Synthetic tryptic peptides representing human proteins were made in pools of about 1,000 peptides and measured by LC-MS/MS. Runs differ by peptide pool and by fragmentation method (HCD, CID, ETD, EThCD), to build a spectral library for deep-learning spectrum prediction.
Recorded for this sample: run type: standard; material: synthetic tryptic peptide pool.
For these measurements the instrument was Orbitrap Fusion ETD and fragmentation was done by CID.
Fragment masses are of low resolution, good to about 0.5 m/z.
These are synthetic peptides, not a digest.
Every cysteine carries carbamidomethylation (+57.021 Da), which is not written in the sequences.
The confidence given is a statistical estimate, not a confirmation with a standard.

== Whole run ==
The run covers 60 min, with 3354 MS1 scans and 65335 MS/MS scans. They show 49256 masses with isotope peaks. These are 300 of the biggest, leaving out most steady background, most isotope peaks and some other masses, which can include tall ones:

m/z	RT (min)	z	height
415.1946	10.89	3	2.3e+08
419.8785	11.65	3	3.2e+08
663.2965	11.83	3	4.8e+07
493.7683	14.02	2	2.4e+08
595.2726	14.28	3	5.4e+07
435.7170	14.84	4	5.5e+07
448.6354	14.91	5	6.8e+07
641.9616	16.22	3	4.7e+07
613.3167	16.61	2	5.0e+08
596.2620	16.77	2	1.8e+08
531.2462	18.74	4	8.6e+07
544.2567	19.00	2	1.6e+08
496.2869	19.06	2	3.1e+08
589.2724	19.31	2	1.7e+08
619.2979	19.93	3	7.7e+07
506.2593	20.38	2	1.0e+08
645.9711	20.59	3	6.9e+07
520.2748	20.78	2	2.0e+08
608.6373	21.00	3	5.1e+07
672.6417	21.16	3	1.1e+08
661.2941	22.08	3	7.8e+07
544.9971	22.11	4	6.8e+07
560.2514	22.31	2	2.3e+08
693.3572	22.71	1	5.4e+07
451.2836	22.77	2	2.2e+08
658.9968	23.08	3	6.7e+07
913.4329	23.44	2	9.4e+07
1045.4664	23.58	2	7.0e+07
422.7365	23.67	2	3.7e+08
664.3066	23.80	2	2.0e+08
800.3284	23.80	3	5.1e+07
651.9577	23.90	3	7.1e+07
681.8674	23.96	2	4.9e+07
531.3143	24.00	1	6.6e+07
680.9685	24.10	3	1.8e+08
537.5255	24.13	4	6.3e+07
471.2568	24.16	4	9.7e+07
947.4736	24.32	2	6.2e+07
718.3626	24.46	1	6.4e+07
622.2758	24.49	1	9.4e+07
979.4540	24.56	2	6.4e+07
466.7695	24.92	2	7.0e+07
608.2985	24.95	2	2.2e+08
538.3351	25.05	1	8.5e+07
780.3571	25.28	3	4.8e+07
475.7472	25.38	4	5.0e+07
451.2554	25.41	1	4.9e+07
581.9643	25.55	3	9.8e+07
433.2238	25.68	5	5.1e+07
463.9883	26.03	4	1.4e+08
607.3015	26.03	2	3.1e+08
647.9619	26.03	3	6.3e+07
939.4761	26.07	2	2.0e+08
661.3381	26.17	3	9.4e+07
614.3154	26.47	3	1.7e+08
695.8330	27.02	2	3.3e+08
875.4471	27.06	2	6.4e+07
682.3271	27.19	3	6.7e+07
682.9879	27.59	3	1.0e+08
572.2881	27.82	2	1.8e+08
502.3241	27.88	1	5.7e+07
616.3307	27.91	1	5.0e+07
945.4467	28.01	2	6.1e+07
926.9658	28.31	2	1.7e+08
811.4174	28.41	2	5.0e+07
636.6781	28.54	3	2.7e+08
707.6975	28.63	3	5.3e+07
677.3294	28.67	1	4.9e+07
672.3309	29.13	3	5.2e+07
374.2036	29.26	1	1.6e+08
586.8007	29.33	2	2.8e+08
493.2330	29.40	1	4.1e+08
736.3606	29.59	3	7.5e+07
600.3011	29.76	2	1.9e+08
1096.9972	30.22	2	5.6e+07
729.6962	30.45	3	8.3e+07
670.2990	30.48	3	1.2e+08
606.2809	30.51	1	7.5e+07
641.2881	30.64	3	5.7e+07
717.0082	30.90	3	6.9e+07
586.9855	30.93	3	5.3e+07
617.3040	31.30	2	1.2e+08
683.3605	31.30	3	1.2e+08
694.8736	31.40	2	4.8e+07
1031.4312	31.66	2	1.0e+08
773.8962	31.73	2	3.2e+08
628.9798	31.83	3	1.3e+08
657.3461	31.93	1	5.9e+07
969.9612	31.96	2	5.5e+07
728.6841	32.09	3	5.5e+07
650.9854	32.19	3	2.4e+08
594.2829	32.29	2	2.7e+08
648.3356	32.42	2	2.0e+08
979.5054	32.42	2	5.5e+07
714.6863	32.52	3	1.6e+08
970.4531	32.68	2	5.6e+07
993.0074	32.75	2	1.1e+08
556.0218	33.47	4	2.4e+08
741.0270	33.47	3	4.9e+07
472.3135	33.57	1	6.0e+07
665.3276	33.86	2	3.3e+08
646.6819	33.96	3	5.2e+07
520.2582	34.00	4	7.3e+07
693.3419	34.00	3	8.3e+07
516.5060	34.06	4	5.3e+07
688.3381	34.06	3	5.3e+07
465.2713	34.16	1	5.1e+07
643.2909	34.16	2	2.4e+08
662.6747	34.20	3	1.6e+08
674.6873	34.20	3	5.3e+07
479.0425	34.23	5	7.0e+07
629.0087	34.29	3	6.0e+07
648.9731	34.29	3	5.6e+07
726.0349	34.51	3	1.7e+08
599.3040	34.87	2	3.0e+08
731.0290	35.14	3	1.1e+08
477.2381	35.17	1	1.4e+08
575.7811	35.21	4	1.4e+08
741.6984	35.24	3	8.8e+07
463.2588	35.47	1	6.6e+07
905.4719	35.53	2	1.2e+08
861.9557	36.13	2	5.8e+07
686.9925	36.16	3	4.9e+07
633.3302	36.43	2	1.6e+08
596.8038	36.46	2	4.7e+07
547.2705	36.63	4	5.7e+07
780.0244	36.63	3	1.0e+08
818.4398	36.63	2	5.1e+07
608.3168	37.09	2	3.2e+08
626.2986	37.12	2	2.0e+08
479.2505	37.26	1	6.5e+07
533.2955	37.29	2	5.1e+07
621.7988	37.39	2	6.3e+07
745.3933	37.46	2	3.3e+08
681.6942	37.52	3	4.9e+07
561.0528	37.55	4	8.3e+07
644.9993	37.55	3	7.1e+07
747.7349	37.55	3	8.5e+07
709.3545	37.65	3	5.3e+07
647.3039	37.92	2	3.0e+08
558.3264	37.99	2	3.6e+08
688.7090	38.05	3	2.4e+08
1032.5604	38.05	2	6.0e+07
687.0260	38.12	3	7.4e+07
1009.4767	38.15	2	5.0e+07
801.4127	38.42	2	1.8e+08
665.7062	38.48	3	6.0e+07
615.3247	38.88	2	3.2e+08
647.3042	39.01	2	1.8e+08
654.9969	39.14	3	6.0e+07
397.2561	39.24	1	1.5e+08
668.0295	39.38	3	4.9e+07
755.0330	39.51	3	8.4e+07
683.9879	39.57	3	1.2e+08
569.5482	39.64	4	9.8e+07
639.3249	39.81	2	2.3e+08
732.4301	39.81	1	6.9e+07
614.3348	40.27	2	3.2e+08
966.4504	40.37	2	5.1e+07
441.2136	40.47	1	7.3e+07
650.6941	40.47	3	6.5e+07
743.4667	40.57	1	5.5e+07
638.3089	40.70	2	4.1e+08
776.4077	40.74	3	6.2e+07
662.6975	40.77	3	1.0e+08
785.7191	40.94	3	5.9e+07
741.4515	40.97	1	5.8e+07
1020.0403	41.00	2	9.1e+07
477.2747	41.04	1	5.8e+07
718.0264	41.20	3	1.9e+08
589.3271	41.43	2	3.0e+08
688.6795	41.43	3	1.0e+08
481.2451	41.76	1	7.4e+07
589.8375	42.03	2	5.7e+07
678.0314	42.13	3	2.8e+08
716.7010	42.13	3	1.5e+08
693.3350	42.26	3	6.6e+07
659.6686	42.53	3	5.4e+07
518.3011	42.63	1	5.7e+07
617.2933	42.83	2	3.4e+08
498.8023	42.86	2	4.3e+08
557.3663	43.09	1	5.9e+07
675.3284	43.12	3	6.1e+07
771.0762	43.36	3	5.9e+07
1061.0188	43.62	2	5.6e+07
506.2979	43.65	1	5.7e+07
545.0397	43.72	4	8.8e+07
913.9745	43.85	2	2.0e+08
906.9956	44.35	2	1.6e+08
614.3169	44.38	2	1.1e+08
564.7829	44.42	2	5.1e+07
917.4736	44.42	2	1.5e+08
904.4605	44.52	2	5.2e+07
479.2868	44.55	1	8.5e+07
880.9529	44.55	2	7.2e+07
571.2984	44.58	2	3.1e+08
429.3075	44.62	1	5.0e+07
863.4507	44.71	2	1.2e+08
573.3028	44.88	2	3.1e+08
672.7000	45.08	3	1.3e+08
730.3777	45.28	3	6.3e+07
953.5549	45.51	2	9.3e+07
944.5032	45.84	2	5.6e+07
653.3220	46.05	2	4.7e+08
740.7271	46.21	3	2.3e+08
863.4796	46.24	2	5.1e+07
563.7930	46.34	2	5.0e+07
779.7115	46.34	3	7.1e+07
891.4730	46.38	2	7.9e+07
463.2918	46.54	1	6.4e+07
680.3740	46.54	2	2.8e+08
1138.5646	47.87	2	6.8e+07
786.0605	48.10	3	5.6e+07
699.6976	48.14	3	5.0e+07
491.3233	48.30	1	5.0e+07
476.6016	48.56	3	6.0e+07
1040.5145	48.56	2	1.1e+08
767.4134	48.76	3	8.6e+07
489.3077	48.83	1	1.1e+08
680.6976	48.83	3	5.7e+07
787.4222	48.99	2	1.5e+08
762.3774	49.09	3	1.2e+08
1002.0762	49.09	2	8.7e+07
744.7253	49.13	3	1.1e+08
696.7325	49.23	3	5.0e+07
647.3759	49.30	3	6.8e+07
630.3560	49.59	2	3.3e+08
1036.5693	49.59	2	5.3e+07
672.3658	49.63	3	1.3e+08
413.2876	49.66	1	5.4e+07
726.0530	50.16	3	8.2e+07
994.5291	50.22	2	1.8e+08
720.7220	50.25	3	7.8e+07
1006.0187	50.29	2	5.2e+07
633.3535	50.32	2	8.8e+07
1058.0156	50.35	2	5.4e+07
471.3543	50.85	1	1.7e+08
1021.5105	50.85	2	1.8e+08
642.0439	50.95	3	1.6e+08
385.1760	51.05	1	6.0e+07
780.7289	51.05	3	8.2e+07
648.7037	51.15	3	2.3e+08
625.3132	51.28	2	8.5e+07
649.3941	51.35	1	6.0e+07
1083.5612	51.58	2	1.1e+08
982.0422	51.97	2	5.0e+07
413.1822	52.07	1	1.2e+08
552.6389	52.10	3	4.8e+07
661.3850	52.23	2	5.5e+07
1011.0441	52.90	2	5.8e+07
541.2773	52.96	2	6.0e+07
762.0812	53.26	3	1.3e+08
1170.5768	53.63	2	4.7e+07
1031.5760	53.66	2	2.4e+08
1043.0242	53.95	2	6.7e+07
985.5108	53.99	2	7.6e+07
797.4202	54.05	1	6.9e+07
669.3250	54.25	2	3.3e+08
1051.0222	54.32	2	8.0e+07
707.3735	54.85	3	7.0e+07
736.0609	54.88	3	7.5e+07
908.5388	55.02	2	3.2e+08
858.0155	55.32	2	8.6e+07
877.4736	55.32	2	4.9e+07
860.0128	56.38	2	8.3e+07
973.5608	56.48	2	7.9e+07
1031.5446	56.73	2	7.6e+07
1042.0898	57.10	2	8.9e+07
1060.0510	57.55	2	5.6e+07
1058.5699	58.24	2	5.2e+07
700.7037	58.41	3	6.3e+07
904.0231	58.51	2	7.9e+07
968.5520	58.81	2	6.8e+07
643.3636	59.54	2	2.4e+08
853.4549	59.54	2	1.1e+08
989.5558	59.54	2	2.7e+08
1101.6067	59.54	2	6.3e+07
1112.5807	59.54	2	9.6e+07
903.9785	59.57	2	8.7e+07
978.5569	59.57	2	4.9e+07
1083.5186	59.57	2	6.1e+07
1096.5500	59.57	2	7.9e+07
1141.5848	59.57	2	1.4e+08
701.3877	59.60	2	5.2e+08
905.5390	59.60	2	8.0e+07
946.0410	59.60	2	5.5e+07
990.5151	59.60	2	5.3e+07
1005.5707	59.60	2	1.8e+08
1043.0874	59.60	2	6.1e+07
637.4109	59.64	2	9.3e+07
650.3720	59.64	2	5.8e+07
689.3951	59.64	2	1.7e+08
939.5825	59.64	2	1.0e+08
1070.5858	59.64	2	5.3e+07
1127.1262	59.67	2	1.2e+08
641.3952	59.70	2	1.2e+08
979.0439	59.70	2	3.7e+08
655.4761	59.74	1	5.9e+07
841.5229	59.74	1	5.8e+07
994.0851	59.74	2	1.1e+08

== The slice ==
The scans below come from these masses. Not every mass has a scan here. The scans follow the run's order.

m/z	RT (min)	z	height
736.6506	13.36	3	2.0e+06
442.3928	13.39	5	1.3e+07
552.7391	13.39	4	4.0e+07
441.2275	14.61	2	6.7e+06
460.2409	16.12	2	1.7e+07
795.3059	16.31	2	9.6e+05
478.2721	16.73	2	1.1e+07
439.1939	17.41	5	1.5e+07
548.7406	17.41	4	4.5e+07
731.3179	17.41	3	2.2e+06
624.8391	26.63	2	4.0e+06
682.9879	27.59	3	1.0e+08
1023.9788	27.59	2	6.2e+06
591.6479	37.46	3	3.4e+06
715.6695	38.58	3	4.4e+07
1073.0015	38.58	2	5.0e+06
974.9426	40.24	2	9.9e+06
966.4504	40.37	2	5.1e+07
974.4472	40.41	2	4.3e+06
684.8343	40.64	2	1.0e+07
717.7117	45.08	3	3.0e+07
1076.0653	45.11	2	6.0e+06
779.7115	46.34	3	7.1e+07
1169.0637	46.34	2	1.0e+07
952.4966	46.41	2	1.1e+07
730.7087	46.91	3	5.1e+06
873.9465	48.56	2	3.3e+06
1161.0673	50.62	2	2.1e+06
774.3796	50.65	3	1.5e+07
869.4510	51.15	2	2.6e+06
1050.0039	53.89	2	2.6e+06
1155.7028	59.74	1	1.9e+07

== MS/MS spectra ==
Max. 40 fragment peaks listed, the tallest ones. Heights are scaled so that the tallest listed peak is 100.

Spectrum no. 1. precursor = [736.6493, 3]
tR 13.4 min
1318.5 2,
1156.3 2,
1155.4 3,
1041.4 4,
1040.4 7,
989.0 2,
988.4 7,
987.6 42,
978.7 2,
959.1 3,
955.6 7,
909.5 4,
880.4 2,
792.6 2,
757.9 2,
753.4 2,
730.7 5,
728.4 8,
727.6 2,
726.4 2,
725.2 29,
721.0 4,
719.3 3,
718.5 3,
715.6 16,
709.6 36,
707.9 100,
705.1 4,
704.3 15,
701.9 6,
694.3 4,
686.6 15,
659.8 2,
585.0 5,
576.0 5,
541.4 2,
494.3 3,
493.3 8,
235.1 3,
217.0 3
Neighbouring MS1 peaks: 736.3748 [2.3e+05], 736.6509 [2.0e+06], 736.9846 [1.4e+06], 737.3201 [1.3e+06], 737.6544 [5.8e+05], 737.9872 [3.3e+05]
Sequence: PHGVSM(+15.99)KHYDCGESGNNFR (confidence 0.99)
Peak assignments:
  987.6 y17++
  725.2 a7
  704.3 y18+++
  728.4 y12++
  1040.4 y9
  585.0 b10++
  576.0 b10-H2O++
  730.7 precursor-H2O+++
  694.3 y6
  1041.4 y9 isotope
  909.5 y15++
  235.1 b2
  1155.4 y10
  217.0 b2-H2O
  959.1 y16++
  757.9 b13++
  880.4 y8
  1318.5 y11
  753.4 b7
  1156.3 y10 isotope

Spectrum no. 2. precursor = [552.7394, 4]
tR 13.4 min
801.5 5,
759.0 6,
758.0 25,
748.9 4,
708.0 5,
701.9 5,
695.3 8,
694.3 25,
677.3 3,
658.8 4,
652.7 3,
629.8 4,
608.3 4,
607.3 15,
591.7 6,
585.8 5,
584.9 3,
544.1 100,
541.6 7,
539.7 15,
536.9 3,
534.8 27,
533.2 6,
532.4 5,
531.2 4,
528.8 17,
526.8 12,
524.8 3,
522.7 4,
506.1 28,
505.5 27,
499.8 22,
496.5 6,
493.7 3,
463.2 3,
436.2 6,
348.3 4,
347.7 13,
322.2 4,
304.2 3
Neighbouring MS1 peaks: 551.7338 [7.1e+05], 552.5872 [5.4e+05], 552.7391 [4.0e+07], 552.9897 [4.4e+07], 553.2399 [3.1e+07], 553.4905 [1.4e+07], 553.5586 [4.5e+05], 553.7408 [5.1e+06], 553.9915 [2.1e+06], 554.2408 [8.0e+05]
The same neutral mass as scan 1, at another charge and at about the same time. The peaks in common include scan 1's b10++, b13++ and y6.
Sequence: PHGVSM(+15.99)KHYDCGESGNNFR (confidence 0.90)
Peak assignments:
  534.8 b14+++
  694.3 y6
  758.0 b13++
  528.8 y13+++ or b14-H2O+++
  607.3 y5
  347.7 y6++
  695.3 y6 isotope
  436.2 y3
  801.5 b14++
  608.3 y5 isotope
  322.2 y2
  584.9 b10++

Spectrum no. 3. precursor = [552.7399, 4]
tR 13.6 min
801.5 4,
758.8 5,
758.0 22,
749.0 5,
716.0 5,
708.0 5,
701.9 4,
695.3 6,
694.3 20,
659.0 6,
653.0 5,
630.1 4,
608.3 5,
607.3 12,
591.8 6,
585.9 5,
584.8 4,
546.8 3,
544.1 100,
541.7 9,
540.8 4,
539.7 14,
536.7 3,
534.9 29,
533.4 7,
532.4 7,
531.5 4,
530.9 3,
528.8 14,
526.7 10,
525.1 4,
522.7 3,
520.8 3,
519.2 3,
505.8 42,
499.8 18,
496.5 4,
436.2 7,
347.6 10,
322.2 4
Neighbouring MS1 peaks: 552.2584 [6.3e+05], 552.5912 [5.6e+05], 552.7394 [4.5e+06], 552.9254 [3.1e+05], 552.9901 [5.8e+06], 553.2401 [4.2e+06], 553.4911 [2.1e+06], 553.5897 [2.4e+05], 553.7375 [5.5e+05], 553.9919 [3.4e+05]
Same precursor as scan 2 and at about the same time. Recurring here: that scan's b10++, b13++, b14+++, y2, y3, y5, y6 and y6++.
Sequence: PHGVSM(+15.99)KHYDCGESGNNFR (confidence 0.90)
Peak assignments:
  505.8 b13+++
  534.9 b14+++
  758.0 b13++
  694.3 y6
  528.8 y13+++ or b14-H2O+++
  607.3 y5
  347.6 y6++
  436.2 y3
  695.3 y6 isotope
  608.3 y5 isotope
  584.8 b10++
  322.2 y2
  520.8 y9++

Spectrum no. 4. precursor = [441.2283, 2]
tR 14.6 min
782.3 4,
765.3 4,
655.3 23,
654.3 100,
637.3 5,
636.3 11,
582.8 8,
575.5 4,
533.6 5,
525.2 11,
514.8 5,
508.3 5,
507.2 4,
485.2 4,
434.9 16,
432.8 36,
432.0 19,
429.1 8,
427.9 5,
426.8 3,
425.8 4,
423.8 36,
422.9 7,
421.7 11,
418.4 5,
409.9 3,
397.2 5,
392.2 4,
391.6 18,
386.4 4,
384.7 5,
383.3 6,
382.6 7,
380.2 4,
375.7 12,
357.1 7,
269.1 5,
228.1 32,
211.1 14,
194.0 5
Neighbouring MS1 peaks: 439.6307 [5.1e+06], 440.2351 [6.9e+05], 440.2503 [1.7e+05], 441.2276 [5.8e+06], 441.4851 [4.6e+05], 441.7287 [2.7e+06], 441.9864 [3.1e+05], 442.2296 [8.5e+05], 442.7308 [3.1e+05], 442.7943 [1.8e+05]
Sequence: VQEQQHL (confidence 0.99)
Peak assignments:
  654.3 y5
  228.1 b2
  655.3 y5 isotope
  432.0 precursor-H2O++
  391.6 y6++
  211.1 b2-NH3
  375.7 b6++
  525.2 y4
  636.3 y5-H2O
  357.1 b3
  508.3 y4-NH3
  397.2 y3
  269.1 y2
  782.3 y6
  765.3 y6-NH3
  485.2 b4
  380.2 y3-NH3
  507.2 y4-H2O

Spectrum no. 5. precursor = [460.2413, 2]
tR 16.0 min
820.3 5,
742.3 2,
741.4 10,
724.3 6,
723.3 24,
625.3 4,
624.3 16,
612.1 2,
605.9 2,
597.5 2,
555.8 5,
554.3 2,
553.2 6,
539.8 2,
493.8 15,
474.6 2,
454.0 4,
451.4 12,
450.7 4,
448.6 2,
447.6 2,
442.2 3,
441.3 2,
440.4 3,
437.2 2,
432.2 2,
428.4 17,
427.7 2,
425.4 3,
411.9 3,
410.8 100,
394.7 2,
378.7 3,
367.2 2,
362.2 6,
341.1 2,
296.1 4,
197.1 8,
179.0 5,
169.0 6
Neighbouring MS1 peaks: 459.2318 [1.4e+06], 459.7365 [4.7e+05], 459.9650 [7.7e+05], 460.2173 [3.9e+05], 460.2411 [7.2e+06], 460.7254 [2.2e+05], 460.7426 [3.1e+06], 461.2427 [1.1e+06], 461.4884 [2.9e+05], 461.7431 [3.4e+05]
Sequence: VPVAKM(+15.99)VC (confidence 0.99)
Peak assignments:
  410.8 y7++
  723.3 y6
  624.3 y5
  451.4 precursor-H2O++
  741.4 b7
  197.1 b2
  553.2 y4
  169.0 a2
  179.0 y1
  820.3 y7
  296.1 b3
  742.3 b7 isotope
  367.2 b4
  554.3 y4 isotope

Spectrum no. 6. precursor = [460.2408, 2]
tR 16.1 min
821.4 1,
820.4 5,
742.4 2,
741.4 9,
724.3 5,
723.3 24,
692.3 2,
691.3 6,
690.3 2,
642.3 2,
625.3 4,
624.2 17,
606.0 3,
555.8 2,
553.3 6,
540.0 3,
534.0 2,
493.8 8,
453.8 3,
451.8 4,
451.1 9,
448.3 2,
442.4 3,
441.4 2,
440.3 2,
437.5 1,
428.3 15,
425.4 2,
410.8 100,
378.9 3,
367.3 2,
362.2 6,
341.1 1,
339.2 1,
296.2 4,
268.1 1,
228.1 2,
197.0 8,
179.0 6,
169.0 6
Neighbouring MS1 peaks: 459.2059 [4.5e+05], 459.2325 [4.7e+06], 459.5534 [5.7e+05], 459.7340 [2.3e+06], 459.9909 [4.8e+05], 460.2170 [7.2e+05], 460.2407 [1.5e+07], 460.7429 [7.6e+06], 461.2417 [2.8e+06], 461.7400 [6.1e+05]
The same precursor as scan 5 and at about the same time. Shared peaks include that scan's b3, b4, b7, y4, y5, y6, y7 and y7++.
Sequence: VPVAKM(+15.99)VC (confidence 0.99)
Peak assignments:
  410.8 y7++
  723.3 y6
  624.2 y5
  451.1 precursor-H2O++
  741.4 b7
  197.0 b2
  553.3 y4
  169.0 a2
  820.4 y7
  296.2 b3
  367.3 b4
  742.4 b7 isotope
  642.3 b6
  268.1 a3
  821.4 y7 isotope

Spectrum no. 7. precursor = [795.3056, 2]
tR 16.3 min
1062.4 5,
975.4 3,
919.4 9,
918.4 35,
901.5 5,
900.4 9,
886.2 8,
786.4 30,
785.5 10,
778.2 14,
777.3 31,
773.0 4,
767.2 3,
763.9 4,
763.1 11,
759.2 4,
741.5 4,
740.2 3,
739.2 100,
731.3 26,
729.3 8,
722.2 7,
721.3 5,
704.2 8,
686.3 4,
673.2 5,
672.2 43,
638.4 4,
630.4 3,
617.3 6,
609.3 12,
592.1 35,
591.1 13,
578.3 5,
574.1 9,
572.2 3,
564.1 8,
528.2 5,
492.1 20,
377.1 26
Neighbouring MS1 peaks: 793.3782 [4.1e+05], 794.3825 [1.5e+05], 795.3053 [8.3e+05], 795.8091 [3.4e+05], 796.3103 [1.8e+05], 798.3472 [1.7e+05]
Sequence: AQSDSSQTLGSSM(+15.99)DC (confidence 0.90)
Peak assignments:
  672.2 y6
  918.4 b9
  786.4 precursor-H2O++
  785.5 y7
  900.4 b9-H2O
  919.4 b9 isotope
  886.2 y8
  704.2 b7
  528.2 y4
  673.2 y6 isotope
  1062.4 b11
  686.3 b7-H2O
  975.4 b10
  767.2 y7-H2O

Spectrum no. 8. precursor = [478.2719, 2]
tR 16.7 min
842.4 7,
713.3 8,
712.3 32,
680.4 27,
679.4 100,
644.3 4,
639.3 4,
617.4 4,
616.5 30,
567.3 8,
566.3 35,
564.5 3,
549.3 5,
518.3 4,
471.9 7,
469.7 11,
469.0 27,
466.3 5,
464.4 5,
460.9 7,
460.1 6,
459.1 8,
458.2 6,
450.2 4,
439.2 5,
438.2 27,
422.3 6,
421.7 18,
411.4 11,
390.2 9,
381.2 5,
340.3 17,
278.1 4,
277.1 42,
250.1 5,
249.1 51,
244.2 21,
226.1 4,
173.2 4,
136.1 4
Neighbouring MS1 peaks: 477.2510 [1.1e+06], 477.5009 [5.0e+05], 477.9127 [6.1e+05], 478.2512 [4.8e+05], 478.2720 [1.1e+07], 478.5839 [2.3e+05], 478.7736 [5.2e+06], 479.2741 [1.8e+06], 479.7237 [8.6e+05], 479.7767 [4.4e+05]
Sequence: LYLQGHPK (confidence 0.99)
Peak assignments:
  679.4 y6
  249.1 a2
  277.1 b2
  566.3 y5
  712.3 b6
  680.4 y6 isotope
  438.2 y4
  469.0 precursor-H2O++
  244.2 y2
  421.7 y7++
  340.3 y6++
  390.2 b3
  713.3 b6 isotope
  567.3 y5 isotope
  842.4 y7
  549.3 y5-NH3
  439.2 y4 isotope
  381.2 y3
  226.1 y2-H2O
  518.3 b4
  136.1 Y immonium

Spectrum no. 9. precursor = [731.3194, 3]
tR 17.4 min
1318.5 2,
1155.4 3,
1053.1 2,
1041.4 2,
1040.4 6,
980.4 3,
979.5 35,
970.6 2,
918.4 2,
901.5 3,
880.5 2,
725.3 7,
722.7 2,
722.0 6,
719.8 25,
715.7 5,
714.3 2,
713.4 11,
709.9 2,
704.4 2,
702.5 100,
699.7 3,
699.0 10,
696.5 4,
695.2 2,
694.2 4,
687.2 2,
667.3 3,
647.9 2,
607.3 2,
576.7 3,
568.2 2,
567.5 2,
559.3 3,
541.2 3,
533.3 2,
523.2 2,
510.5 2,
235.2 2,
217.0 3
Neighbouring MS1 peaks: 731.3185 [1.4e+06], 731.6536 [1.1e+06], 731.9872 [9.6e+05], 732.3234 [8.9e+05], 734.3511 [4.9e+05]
Relative to scan 1, this peptide measures about 15.99 Da lighter. Recurring here: scan 1's b2, y6, y9, y10 and y11. Moved by the same mass, divided by the ion's charge: that scan's b10++ to 576.7, y15++ to 901.5, y17++ to 979.5, y18+++ to 699.0.
Sequence: PHGVSMKHYDCGESGNNFR (confidence 0.90)
Peak assignments:
  979.5 y17++
  699.0 y18+++
  725.3 precursor-H2O+++
  1040.4 y9
  694.2 y6
  576.7 b10++
  901.5 y15++
  217.0 b2-H2O
  1155.4 y10
  695.2 y6 isotope
  1318.5 y11
  607.3 y5
  1041.4 y9 isotope
  235.2 b2

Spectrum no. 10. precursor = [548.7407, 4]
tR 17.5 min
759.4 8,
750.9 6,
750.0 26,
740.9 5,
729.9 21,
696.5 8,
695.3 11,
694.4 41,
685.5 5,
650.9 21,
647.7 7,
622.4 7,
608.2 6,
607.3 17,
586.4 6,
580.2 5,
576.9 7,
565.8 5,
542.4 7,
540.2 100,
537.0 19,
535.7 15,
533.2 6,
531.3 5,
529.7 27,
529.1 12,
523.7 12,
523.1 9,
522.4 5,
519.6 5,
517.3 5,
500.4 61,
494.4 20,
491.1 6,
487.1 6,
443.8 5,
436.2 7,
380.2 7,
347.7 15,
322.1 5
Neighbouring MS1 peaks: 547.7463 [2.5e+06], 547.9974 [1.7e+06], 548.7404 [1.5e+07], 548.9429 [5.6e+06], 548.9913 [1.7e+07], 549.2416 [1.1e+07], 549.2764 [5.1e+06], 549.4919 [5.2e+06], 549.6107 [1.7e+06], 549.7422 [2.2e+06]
Same neutral mass as scan 9, in a different charge state and at about the same time. The peaks in common include scan 9's b10++, y5 and y6.
Sequence: PHGVSMKHYDCGESGNNFR (confidence 0.90)
Peak assignments:
  500.4 b13+++
  694.4 y6
  750.0 b13++
  650.9 y11-H2O++
  607.3 y5
  347.7 y6++
  695.3 y6 isotope
  436.2 y3
  576.9 b10++
  533.2 y4-NH3
  608.2 y5 isotope
  322.1 y2
  685.5 b12++

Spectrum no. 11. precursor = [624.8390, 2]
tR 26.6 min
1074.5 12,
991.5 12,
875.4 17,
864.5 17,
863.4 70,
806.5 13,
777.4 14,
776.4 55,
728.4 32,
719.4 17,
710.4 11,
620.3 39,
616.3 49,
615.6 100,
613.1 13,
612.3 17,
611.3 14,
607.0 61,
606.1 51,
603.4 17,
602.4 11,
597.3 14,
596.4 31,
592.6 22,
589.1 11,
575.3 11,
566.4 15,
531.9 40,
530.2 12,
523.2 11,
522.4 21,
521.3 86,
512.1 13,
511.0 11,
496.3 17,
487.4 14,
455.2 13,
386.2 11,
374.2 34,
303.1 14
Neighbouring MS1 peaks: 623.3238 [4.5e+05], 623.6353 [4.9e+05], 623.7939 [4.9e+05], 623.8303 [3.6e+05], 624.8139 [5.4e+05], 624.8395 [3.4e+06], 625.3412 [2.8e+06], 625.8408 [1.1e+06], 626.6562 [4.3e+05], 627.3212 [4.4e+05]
Sequence: VSAQSGVVFAQR (confidence 0.99)
Peak assignments:
  615.6 precursor-H2O++
  521.3 y4
  863.4 y8
  776.4 y7
  531.9 y10++
  620.3 y5
  374.2 y3
  728.4 b8
  522.4 y4 isotope
  719.4 y6
  496.3 y9++
  612.3 b7-NH3
  864.5 y8 isotope
  875.4 b9
  603.4 y5-NH3
  566.4 y11-H2O++
  303.1 y2
  777.4 y7 isotope
  611.3 b7-H2O
  455.2 b5-H2O
  512.1 b6-H2O
  991.5 y9
  1074.5 b11
  530.2 b6
  386.2 b4
  575.3 y11++
  710.4 b8-H2O

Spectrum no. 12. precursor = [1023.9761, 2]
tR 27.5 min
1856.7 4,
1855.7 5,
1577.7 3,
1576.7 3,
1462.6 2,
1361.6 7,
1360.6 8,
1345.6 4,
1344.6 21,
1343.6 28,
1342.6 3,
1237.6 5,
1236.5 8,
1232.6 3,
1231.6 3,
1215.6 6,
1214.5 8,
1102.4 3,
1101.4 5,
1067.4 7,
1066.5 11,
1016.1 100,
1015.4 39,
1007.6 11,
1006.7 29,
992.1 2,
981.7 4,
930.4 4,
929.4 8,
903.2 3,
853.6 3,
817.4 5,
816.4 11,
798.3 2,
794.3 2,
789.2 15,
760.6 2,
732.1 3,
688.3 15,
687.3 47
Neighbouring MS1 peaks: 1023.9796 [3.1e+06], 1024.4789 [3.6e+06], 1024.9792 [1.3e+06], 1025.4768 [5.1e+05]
Sequence: QNVEGGPEGLHLEPGNEDR (confidence 0.99)
Peak assignments:
  687.3 y6
  1015.4 precursor-H2O++
  1343.6 b13-NH3
  1344.6 b13-NH3 isotope
  688.3 y6 isotope
  789.2 y15++
  816.4 y7
  1066.5 y9
  1360.6 b13
  929.4 y8
  1214.5 b12-NH3
  1236.5 y11
  1361.6 b13 isotope
  1067.4 y9 isotope
  1215.6 b12-NH3 isotope
  1101.4 b11-NH3
  1237.6 y11 isotope
  817.4 y7 isotope
  930.4 y8 isotope
  1102.4 b11-NH3 isotope
  1342.6 b13-H2O
  1231.6 b12
  1577.7 y15 isotope
  853.6 y16++
  1232.6 b12 isotope
  1576.7 y15
  760.6 y14++
  798.3 y7-H2O
  794.3 b8-NH3
  1462.6 y13

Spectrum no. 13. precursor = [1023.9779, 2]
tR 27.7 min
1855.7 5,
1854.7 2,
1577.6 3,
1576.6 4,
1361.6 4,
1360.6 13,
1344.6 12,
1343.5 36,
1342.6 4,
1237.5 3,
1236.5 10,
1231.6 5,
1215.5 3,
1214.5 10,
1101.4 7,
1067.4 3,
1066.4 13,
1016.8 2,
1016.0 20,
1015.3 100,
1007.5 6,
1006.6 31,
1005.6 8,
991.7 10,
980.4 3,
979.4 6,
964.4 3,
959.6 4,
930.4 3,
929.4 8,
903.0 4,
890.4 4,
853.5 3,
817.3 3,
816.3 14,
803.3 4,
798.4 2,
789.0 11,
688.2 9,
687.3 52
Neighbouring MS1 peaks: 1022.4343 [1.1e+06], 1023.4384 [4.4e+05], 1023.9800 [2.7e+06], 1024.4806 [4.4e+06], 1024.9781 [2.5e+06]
The same precursor as scan 12 and at about the same time. The peaks in common include scan 12's y6, y7, y8, y9, y11, y15, y15++ and y16++.
Sequence: QNVEGGPEGLHLEPGNEDR (confidence 0.99)
Peak assignments:
  1015.3 precursor-H2O++
  687.3 y6
  1343.5 b13-NH3
  816.3 y7
  1360.6 b13
  1066.4 y9
  1344.6 b13-NH3 isotope
  789.0 y15++
  1214.5 b12-NH3
  1236.5 y11
  688.2 y6 isotope
  929.4 y8
  1101.4 b11-NH3
  1855.7 b18-NH3
  1231.6 b12
  1342.6 b13-H2O
  1361.6 b13 isotope
  1576.6 y15
  903.0 y17++
  853.5 y16++
  1067.4 y9 isotope
  1215.5 b12-NH3 isotope
  1237.5 y11 isotope
  964.4 b10-NH3
  817.3 y7 isotope
  930.4 y8 isotope
  1577.6 y15 isotope
  1854.7 b18-H2O
  798.4 y7-H2O

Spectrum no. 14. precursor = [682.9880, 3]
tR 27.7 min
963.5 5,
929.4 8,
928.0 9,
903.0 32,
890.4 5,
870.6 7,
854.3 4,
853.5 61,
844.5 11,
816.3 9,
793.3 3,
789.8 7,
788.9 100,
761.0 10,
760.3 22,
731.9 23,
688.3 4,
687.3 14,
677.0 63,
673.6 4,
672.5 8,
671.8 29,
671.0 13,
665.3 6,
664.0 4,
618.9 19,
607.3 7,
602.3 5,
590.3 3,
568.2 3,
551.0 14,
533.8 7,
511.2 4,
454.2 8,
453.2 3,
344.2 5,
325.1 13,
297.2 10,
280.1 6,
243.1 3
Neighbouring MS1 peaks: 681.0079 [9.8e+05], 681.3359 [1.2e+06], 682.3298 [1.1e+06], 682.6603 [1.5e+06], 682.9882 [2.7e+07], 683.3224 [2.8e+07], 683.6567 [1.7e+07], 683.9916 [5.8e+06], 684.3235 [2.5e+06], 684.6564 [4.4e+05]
The same neutral mass as scan 13, in a different charge state and at about the same time. Recurring here: scan 13's y6, y7, y8, y15++, y16++ and y17++.
Sequence: QNVEGGPEGLHLEPGNEDR (confidence 0.99)
Peak assignments:
  788.9 y15++
  677.0 precursor-H2O+++
  853.5 y16++
  903.0 y17++
  671.8 b13-H2O++
  731.9 y13++
  760.3 y14++
  618.9 y11++
  687.3 y6
  551.0 b11-H2O++
  325.1 b3-NH3
  844.5 y16-H2O++
  928.0 b18-H2O++
  816.3 y7
  929.4 y8
  454.2 b4-NH3
  870.6 b17-H2O++
  533.8 y9++
  607.3 b12-H2O++
  665.3 b7-NH3
  344.2 y6++
  963.5 b10-H2O
  511.2 b5-NH3
  688.3 y6 isotope
  453.2 b4-H2O
  243.1 b2
  793.3 b8-H2O
  568.2 b6-NH3

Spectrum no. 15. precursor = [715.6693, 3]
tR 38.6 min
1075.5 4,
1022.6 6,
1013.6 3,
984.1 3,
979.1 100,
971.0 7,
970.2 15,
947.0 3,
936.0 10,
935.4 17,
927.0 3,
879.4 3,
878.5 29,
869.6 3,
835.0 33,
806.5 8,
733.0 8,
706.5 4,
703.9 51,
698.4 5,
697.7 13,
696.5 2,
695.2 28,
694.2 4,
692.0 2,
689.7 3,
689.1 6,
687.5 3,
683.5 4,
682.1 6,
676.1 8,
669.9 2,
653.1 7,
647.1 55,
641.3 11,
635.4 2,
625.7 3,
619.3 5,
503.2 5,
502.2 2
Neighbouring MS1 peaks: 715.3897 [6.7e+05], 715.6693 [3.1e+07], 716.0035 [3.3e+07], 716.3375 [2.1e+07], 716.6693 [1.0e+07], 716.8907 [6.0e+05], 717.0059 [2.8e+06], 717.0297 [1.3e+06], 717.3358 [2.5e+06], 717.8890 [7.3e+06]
Sequence: TSSNSGFNLYDHLSNM(+15.99)LTK (confidence 0.98)
Peak assignments:
  979.1 y17++
  647.1 y17-H2O+++
  835.0 y14++
  878.5 y15++
  935.4 y16++
  970.2 y17-H2O++
  806.5 y13++
  733.0 y12++
  1022.6 y18++
  619.3 y10++

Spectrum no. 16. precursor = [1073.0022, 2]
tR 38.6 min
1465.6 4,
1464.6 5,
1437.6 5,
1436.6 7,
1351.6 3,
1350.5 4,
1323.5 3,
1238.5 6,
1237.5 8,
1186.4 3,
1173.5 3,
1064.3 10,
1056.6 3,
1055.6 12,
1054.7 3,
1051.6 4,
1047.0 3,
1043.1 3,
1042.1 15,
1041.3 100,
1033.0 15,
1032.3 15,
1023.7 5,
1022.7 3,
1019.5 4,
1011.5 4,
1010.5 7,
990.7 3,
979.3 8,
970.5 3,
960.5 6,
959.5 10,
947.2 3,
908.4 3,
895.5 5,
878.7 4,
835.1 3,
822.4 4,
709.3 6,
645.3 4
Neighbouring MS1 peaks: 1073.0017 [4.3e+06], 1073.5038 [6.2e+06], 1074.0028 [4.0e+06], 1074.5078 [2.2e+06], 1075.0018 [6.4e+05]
Sequence: TSSNSGFNLYDHLSNM(+15.99)LTK (confidence 0.99)
Peak assignments:
  959.5 y8
  979.3 y17++
  1237.5 y10
  1436.6 b13
  1238.5 y10 isotope
  960.5 y8 isotope
  709.3 y6
  1437.6 b13 isotope
  1464.6 y12
  822.4 y7
  1465.6 y12 isotope
  1350.5 y11
  1186.4 b11
  1323.5 b12
  1351.6 y11 isotope
  908.4 b9

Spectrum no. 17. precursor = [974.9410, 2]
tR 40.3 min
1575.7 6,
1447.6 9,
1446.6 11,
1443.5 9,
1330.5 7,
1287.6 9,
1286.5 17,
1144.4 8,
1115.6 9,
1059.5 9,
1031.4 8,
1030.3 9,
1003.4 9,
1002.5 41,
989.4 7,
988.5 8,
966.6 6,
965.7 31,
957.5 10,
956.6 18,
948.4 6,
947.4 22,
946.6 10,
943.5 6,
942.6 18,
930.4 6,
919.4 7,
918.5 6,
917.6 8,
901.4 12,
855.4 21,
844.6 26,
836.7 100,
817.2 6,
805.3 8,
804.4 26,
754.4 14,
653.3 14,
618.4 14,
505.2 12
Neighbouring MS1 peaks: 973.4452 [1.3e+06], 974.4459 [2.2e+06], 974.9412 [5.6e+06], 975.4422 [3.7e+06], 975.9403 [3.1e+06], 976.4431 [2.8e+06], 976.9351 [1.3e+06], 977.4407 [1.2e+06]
Sequence: M(+15.99)EPGGSENAAALWISEGGR as its M+1 isotope (confidence 0.55); M(+15.99)EPGGSEN(+0.98)AAALWISEGGR (confidence 0.25); something else (confidence 0.20)
Peak assignments, assuming the first:
  836.7 y17++
  965.7 precursor-H2O++
  804.4 y7
  618.4 y6
  505.2 y5
  1059.5 y10
  1443.5 b14
  1144.4 b12
  917.6 y8
  805.3 y7 isotope
  988.5 y9
  1330.5 b13

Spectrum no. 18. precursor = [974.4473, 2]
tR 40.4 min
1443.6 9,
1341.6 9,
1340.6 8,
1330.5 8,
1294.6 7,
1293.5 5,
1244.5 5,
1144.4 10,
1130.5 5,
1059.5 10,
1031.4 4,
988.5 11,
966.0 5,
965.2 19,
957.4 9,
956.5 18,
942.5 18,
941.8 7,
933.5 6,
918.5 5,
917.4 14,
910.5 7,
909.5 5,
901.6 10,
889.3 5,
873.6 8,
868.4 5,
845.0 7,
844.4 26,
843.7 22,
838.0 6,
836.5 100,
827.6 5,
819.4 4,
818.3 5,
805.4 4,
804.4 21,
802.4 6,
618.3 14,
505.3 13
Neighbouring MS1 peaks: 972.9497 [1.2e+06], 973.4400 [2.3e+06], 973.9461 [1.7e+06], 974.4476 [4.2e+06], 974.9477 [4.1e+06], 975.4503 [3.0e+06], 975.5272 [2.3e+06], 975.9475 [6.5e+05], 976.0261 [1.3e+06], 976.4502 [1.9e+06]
Sequence: M(+15.99)EPGGSENAAALWISEGGR (confidence 0.98)
Peak assignments:
  836.5 y17++
  804.4 y7
  965.2 precursor-H2O++
  618.3 y6
  917.4 y8
  505.3 y5
  988.5 y9
  1144.4 b12
  1059.5 y10
  1443.6 b14
  1330.5 b13
  918.5 y8 isotope
  1130.5 y11
  818.3 b8
  889.3 b9
  1244.5 y12
  1031.4 b11
  805.4 y7 isotope

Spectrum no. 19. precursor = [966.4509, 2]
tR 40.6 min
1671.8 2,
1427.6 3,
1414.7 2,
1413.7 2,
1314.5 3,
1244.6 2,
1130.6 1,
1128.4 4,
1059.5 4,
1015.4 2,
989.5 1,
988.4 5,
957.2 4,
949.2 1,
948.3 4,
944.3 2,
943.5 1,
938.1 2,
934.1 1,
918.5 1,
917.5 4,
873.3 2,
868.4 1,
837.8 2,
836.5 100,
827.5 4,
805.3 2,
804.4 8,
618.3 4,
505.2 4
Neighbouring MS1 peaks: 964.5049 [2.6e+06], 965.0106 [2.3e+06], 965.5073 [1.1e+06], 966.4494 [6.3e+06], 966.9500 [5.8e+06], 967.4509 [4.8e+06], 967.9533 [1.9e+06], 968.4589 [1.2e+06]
Compared with scan 18, this peptide measures about 15.99 Da lighter. The peaks in common include scan 18's y5, y6, y7, y8, y9, y10 and y17++. Moved by the same mass: that scan's b9 to 873.3, b11 to 1015.4, b12 to 1128.4, b13 to 1314.5, b14 to 1427.6.
Sequence: MEPGGSENAAALWISEGGR (confidence 0.99)
Peak assignments:
  836.5 y17++
  804.4 y7
  988.4 y9
  618.3 y6
  505.2 y5
  1128.4 b12
  917.5 y8
  1059.5 y10
  827.5 y17-H2O++
  1427.6 b14
  1314.5 b13
  944.3 b10
  805.3 y7 isotope
  873.3 b9
  1015.4 b11
  918.5 y8 isotope
  989.5 y9 isotope

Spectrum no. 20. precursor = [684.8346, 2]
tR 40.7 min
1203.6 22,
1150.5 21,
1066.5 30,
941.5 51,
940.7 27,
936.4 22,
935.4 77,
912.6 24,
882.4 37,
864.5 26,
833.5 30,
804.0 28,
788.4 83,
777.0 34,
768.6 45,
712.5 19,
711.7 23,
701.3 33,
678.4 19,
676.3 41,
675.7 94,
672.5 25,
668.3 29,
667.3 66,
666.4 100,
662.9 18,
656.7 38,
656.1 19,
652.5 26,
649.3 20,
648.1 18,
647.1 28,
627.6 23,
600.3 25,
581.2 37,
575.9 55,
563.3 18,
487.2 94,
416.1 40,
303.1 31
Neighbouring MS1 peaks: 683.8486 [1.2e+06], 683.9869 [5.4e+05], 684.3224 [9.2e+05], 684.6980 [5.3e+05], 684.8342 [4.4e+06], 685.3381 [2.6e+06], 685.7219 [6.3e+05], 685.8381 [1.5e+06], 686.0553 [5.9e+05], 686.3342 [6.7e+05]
Sequence: AFSQFSTLALHM(+15.99) (confidence 0.99)
Peak assignments:
  487.2 y4
  675.7 precursor-H2O++
  788.4 y7
  935.4 y8
  575.9 y10++
  416.1 y3
  882.4 b8
  581.2 b5
  701.3 y6
  303.1 y2
  1066.5 b10
  668.3 b6
  864.5 b8-H2O
  600.3 y5
  1203.6 b11
  1150.5 y10
  649.3 y11++
  563.3 b5-H2O

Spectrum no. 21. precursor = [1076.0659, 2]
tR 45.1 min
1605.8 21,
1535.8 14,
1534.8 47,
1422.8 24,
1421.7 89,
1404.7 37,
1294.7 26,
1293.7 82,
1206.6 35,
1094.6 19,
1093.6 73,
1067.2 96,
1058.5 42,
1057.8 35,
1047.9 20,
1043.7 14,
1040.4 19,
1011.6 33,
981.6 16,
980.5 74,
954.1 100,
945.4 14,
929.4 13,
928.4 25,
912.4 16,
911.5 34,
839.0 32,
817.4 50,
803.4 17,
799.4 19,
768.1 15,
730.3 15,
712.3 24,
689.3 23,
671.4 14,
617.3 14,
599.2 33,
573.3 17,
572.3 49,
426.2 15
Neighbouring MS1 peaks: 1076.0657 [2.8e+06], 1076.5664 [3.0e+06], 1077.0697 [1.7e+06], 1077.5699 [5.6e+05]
Sequence: EDTEAAIQSILYKENSVIK (confidence 0.99)
Peak assignments:
  954.1 y17++
  1067.2 precursor-H2O++
  1421.7 y12
  1293.7 y11
  980.5 y8
  1093.6 y9
  817.4 y7
  1534.8 y13
  1058.5 b10
  1404.7 y12-NH3
  1206.6 y10
  599.2 b6-H2O
  1011.6 y18++
  839.0 y15++
  1294.7 y11 isotope
  712.3 b7-H2O
  1422.8 y12 isotope
  689.3 y6
  1605.8 y14
  1094.6 y9 isotope
  1040.4 b10-H2O
  799.4 y7-H2O
  803.4 y14++
  981.6 y8 isotope
  768.1 y13++
  730.3 b7
  617.3 b6
  945.4 b9
  1535.8 y13 isotope

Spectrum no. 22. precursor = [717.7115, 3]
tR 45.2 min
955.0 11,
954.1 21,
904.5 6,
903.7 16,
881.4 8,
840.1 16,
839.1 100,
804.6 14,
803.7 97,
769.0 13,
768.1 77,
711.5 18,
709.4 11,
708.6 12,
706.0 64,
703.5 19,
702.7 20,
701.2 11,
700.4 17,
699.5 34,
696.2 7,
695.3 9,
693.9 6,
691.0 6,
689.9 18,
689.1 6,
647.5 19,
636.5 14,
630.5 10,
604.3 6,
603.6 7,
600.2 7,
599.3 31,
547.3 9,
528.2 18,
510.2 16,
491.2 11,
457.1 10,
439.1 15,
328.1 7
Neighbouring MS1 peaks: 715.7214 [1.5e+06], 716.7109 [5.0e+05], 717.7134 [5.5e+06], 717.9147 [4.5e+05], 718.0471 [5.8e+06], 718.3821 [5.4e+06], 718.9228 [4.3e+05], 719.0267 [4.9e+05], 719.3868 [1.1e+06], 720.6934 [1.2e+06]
The same neutral mass as scan 21, at another charge and at about the same time. Shared peaks include scan 21's y13++, y14++, y15++ and y17++.
Sequence: EDTEAAIQSILYKENSVIK (confidence 0.99)
Peak assignments:
  839.1 y15++
  803.7 y14++
  768.1 y13++
  599.3 b6-H2O
  954.1 y17++
  647.5 y11++
  528.2 b5-H2O
  711.5 y12++
  903.7 y16++
  636.5 y17+++
  457.1 b4-H2O
  547.3 y9++
  600.2 b6-H2O isotope
  328.1 b3-H2O
  604.3 y10++

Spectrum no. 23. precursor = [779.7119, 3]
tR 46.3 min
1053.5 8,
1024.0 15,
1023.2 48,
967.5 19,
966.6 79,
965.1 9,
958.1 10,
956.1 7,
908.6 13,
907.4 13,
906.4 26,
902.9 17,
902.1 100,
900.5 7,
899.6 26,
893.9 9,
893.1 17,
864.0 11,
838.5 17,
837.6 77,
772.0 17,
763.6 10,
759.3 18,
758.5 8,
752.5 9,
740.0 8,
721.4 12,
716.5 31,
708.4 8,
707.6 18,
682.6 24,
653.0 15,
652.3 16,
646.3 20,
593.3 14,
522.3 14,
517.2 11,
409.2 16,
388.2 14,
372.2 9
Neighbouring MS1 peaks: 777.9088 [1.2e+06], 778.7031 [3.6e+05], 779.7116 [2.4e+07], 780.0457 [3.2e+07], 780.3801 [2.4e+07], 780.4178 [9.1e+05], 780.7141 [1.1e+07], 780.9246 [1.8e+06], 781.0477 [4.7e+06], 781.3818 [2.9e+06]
Sequence: EYLEEIEQHLM(+15.99)GQQALFSR (confidence 0.99)
Peak assignments:
  902.1 y15++
  966.6 y16++
  837.6 y14++
  1023.2 y17++
  716.5 y12++ or b11++
  906.4 y8 or b7
  899.6 b15-H2O++
  682.6 y17+++
  646.3 b5-H2O
  759.3 b6-H2O
  772.0 y13-H2O++
  409.2 y3
  652.3 y11++
  593.3 y5
  388.2 b3-H2O
  522.3 y4
  908.6 b15++
  721.4 y6
  517.2 b4-H2O
  864.0 b14-H2O++
  965.1 b16++
  1053.5 y9
  956.1 b16-H2O++

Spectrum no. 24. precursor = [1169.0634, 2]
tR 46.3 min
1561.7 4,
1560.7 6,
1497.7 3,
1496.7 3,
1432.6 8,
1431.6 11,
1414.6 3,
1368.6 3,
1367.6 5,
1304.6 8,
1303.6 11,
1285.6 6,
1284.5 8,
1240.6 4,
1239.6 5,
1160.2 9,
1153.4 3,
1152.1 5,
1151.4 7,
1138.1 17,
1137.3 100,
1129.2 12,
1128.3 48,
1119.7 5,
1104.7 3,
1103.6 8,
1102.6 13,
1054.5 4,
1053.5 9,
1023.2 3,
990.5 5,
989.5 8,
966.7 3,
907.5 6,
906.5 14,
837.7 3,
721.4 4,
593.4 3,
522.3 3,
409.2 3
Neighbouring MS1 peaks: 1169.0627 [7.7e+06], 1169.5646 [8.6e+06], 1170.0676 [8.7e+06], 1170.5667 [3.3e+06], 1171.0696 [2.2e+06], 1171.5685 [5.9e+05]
Same neutral mass as scan 23, in a different charge state and at about the same time. Shared peaks include that scan's y3, y4, y5, y6, y9 and y16++.
Sequence: EYLEEIEQHLM(+15.99)GQQALFSR (confidence 0.99)
Peak assignments:
  906.5 y8
  1431.6 y12 or b11
  1303.6 y11
  1160.2 precursor-H2O++
  1053.5 y9
  1304.6 y11 isotope
  1284.5 b10
  907.5 y8 isotope
  1560.7 y13
  1561.7 y13 isotope
  1054.5 y9 isotope
  721.4 y6
  593.4 y5
  409.2 y3
  522.3 y4
  966.7 y16++

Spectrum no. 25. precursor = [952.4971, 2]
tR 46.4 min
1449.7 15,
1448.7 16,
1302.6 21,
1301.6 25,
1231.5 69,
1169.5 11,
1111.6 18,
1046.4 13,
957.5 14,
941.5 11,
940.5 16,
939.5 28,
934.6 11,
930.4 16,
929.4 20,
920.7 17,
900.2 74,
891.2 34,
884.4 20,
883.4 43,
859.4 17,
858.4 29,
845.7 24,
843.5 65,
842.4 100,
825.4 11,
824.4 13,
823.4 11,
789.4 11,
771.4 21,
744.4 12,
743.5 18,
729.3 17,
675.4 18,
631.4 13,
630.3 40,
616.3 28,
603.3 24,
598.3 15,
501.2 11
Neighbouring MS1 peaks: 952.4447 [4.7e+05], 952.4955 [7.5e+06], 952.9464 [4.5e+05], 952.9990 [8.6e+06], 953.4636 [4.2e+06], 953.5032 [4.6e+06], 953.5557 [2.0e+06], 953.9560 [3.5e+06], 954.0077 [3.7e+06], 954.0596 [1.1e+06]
Sequence: VDLKFPASVPM(+15.99)GAQDLIS (confidence 0.99)
Peak assignments:
  900.2 b17++
  858.4 b8
  939.5 b9-H2O
  1301.6 y13
  845.7 y16++
  603.3 b5
  771.4 b7
  1302.6 y13 isotope
  929.4 y9-H2O
  743.5 a7
  859.4 b8 isotope
  1448.7 y14
  1449.7 y14 isotope
  957.5 b9
  1046.4 y10
  789.4 y15++

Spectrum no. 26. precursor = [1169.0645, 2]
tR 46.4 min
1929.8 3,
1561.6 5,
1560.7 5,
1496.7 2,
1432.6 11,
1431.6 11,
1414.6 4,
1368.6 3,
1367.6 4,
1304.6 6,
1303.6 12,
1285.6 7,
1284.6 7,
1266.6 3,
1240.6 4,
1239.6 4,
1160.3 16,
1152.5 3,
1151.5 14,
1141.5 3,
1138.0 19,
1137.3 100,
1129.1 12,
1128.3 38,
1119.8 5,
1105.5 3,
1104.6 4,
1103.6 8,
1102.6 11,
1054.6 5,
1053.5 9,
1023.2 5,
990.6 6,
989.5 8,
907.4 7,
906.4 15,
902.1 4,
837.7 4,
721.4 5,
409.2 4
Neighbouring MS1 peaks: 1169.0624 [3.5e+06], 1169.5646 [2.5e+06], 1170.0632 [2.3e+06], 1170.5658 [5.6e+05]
Same neutral mass as scan 23, at another charge and at about the same time. Shared peaks include scan 23's y3, y6, y9, y15++ and y17++.
Sequence: EYLEEIEQHLM(+15.99)GQQALFSR (confidence 0.99)
Peak assignments:
  1160.3 precursor-H2O++
  906.4 b7 or y8
  1303.6 y11
  1431.6 y12 or b11
  1053.5 y9
  1284.6 b10
  1304.6 y11 isotope
  1561.6 y13 isotope
  1560.7 y13
  721.4 y6
  1023.2 y17++
  1054.6 y9 isotope
  902.1 y15++
  409.2 y3
  1266.6 b10-H2O

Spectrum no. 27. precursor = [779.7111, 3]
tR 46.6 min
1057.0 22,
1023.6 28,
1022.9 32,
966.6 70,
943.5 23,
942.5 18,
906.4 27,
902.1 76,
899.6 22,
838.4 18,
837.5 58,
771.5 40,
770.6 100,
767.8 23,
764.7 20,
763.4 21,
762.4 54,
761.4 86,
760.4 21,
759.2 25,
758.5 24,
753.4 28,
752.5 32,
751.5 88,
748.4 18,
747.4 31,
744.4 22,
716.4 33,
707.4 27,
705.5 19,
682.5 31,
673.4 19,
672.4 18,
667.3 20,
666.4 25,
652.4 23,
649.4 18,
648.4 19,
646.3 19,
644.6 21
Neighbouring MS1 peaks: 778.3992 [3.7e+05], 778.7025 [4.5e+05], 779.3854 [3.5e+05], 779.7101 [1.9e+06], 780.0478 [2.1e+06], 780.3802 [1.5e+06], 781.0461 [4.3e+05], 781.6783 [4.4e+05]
The same precursor as scan 23 and at about the same time. Recurring here: scan 23's y11++, y14++, y15++, y16++, y17++ and y17+++.
Sequence: EYLEEIEQHLM(+15.99)GQQALFSR (confidence 0.90)
Peak assignments:
  902.1 y15++
  966.6 y16++
  837.5 y14++
  716.4 y12++ or b11++
  1022.9 y17++
  682.5 y17+++
  906.4 y8 or b7
  652.4 y11++
  646.3 b5-H2O

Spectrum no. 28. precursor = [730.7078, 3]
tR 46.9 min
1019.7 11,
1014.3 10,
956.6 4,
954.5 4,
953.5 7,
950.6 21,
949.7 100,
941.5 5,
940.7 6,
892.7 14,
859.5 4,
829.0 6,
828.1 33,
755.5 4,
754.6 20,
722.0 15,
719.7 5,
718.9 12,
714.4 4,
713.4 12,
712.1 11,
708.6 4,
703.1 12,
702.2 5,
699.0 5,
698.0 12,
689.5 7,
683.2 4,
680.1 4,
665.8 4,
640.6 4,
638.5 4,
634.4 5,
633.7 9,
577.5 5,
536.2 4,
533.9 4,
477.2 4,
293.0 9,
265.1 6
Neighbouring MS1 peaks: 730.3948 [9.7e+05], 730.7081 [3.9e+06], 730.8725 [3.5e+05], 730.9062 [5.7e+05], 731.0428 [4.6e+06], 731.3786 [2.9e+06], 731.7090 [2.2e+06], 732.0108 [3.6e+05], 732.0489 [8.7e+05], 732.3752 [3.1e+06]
Sequence: YENEFLQLSLPTQLEKTH (confidence 0.99)
Peak assignments:
  949.7 y16++
  828.1 y14++
  754.6 y13++
  892.7 y15++
  698.0 y12++
  1014.3 y17++
  293.0 b2
  633.7 y16+++ or y11++
  953.5 y8
  265.1 a2
  577.5 y10++
  536.2 b4
  533.9 y9++
  477.2 y8++
  954.5 y8 isotope
  683.2 b5

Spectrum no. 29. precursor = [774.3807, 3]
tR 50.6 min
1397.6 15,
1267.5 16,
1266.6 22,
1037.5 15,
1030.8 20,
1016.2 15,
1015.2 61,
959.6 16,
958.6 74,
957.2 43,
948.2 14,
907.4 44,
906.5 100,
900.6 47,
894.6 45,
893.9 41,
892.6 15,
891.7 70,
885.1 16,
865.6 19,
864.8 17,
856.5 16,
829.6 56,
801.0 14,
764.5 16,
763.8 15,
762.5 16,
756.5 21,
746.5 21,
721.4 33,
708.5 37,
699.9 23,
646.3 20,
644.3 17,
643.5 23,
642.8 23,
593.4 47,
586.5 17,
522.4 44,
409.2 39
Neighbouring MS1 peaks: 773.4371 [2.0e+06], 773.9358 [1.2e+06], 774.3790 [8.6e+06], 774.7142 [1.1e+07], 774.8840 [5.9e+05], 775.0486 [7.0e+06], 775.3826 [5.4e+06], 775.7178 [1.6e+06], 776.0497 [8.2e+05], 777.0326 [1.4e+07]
Against scan 27, this peptide measures about 15.99 Da lighter. Moved by the same mass, divided by the ion's charge: scan 27's y14++ to 829.6, y15++ to 893.9, y16++ to 958.6, y17++ to 1015.2.
Sequence: EYLEEIEQHLMGQQALFSR (confidence 0.99)
Peak assignments:
  906.5 y8 or b7
  958.6 y16++
  891.7 b15-H2O++
  1015.2 y17++
  829.6 y14++
  593.4 y5
  900.6 b15++
  522.4 y4
  957.2 b16++
  893.9 y15++
  409.2 y3
  708.5 y12++ or b11++
  721.4 y6
  642.8 b10++
  1266.6 b10-H2O
  1030.8 b17++
  646.3 b5-H2O
  864.8 b14++
  586.5 b9++
  1267.5 b10-H2O isotope
  885.1 y15-H2O++
  1037.5 y9
  948.2 b16-H2O++
  801.0 b13++

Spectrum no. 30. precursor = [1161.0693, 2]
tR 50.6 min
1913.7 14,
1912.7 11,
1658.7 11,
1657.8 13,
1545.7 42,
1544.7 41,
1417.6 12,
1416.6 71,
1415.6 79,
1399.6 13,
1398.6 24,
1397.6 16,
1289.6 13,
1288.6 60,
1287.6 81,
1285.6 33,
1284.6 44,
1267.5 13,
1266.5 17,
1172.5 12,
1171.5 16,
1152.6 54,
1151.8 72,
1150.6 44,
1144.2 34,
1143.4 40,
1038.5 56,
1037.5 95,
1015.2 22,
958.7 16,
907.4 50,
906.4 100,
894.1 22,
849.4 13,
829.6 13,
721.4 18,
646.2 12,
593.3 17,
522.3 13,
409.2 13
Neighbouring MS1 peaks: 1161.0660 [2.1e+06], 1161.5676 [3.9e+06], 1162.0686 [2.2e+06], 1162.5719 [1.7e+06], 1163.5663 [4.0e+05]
Same neutral mass as scan 29, at another charge and at about the same time. Recurring here: scan 29's y4, y5, y6, y9, y14++, y15++, y16++ and y17++.
Sequence: EYLEEIEQHLMGQQALFSR (confidence 0.99)
Peak assignments:
  906.4 y8
  1037.5 y9
  1287.6 y11
  1415.6 y12 or b11
  1151.8 precursor-H2O++
  1288.6 y11 isotope
  1038.5 y9 isotope
  907.4 y8 isotope
  1284.6 b10
  1150.6 y10
  1545.7 y13 isotope
  1544.7 y13
  1285.6 b10 isotope
  1398.6 b11-NH3
  1015.2 y17++
  894.1 y15++
  721.4 y6
  1266.5 b10-H2O
  593.3 y5
  1171.5 b9
  1397.6 b11-H2O
  958.7 y16++
  1913.7 b16 isotope
  1399.6 b11-NH3 isotope
  849.4 y7
  409.2 y3
  522.3 y4
  1657.8 y14
  829.6 y14++
  646.2 b5-H2O
  1172.5 b9 isotope
  1658.7 y14 isotope
  1912.7 b16

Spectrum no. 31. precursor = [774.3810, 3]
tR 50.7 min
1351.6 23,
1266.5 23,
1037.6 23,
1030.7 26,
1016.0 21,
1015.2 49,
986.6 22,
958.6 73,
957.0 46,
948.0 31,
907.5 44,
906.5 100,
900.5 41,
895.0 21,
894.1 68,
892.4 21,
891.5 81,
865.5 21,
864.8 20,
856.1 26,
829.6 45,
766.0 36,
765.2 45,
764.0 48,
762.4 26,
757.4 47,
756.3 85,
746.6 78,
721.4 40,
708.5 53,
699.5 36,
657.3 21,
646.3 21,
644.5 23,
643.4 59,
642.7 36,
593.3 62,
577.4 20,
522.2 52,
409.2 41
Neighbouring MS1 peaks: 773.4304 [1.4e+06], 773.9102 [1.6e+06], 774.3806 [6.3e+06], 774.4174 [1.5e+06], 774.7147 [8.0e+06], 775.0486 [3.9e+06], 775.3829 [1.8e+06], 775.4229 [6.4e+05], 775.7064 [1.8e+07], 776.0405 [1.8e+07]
The same precursor as scan 29 and at about the same time. Shared peaks include that scan's y4, y5, y6, y9, y14++, y15++, y16++ and y17++.
Sequence: EYLEEIEQHLMGQQALFSR (confidence 0.99)
Peak assignments:
  906.5 y8
  891.5 b15-H2O++
  958.6 y16++
  894.1 y15++
  593.3 y5
  708.5 y12++ or b11++
  522.2 y4
  1015.2 y17++
  957.0 b16++
  829.6 y14++
  907.5 y8 isotope
  900.5 b15++
  409.2 y3
  721.4 y6
  642.7 b10++
  699.5 b11-H2O++ or y12-H2O++
  1030.7 b17++
  856.1 b14-H2O++
  1037.6 y9
  1266.5 b10-H2O
  646.3 b5-H2O
  577.4 b9-H2O++
  864.8 b14++

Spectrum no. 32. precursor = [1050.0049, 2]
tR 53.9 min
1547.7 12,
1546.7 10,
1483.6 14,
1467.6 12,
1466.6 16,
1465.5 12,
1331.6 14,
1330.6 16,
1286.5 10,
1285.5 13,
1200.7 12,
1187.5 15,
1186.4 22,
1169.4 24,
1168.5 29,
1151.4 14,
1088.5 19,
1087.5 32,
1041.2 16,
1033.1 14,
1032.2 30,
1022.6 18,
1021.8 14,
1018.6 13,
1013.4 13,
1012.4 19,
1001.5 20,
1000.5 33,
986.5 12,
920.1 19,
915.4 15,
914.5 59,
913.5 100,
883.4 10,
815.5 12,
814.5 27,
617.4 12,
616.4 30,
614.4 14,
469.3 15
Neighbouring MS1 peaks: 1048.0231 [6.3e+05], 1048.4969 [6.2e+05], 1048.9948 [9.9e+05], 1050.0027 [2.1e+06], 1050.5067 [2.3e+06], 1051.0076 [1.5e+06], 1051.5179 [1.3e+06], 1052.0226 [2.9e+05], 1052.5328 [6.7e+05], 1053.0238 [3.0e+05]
Sequence: IFYESENESSPSIFSIHL (confidence 0.99)
Peak assignments:
  913.5 y8
  914.5 y8 isotope
  1000.5 y9
  1087.5 y10
  616.4 y5
  1168.5 b10-H2O
  1169.4 b10-H2O isotope
  1186.4 b10
  1001.5 y9 isotope
  920.1 y16++
  1012.4 b8
  1088.5 y10 isotope
  1041.2 precursor-H2O++
  1330.6 y12
  1466.6 b13-NH3
  1187.5 b10 isotope
  469.3 y4
  1331.6 y12 isotope
  1483.6 b13
  1013.4 b8 isotope
  1465.5 b13-H2O
  1467.6 b13-NH3 isotope
  617.4 y5 isotope
  883.4 b7
  1546.7 y14

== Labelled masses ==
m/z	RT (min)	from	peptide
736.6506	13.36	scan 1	PHGVSM(+15.99)KHYDCGESGNNFR
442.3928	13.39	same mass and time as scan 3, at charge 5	PHGVSM(+15.99)KHYDCGESGNNFR
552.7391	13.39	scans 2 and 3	PHGVSM(+15.99)KHYDCGESGNNFR
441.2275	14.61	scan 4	VQEQQHL
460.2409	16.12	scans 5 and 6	VPVAKM(+15.99)VC
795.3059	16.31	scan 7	AQSDSSQTLGSSM(+15.99)DC
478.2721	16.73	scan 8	LYLQGHPK
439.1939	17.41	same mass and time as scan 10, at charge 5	PHGVSMKHYDCGESGNNFR
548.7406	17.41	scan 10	PHGVSMKHYDCGESGNNFR
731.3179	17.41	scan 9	PHGVSMKHYDCGESGNNFR
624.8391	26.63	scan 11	VSAQSGVVFAQR
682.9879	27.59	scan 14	QNVEGGPEGLHLEPGNEDR
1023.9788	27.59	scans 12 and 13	QNVEGGPEGLHLEPGNEDR
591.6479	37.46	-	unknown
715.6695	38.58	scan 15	TSSNSGFNLYDHLSNM(+15.99)LTK
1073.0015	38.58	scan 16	TSSNSGFNLYDHLSNM(+15.99)LTK
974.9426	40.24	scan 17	M(+15.99)EPGGSENAAALWISEGGR as its M+1 isotope (uncertain)
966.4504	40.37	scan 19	MEPGGSENAAALWISEGGR
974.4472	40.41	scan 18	M(+15.99)EPGGSENAAALWISEGGR
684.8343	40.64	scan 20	AFSQFSTLALHM(+15.99)
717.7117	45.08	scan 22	EDTEAAIQSILYKENSVIK
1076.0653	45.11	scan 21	EDTEAAIQSILYKENSVIK
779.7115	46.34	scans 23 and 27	EYLEEIEQHLM(+15.99)GQQALFSR
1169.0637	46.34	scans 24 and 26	EYLEEIEQHLM(+15.99)GQQALFSR
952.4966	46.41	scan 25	VDLKFPASVPM(+15.99)GAQDLIS
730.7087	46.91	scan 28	YENEFLQLSLPTQLEKTH
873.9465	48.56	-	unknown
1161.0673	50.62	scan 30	EYLEEIEQHLMGQQALFSR
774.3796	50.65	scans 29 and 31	EYLEEIEQHLMGQQALFSR
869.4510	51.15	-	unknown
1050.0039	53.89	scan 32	IFYESENESSPSIFSIHL
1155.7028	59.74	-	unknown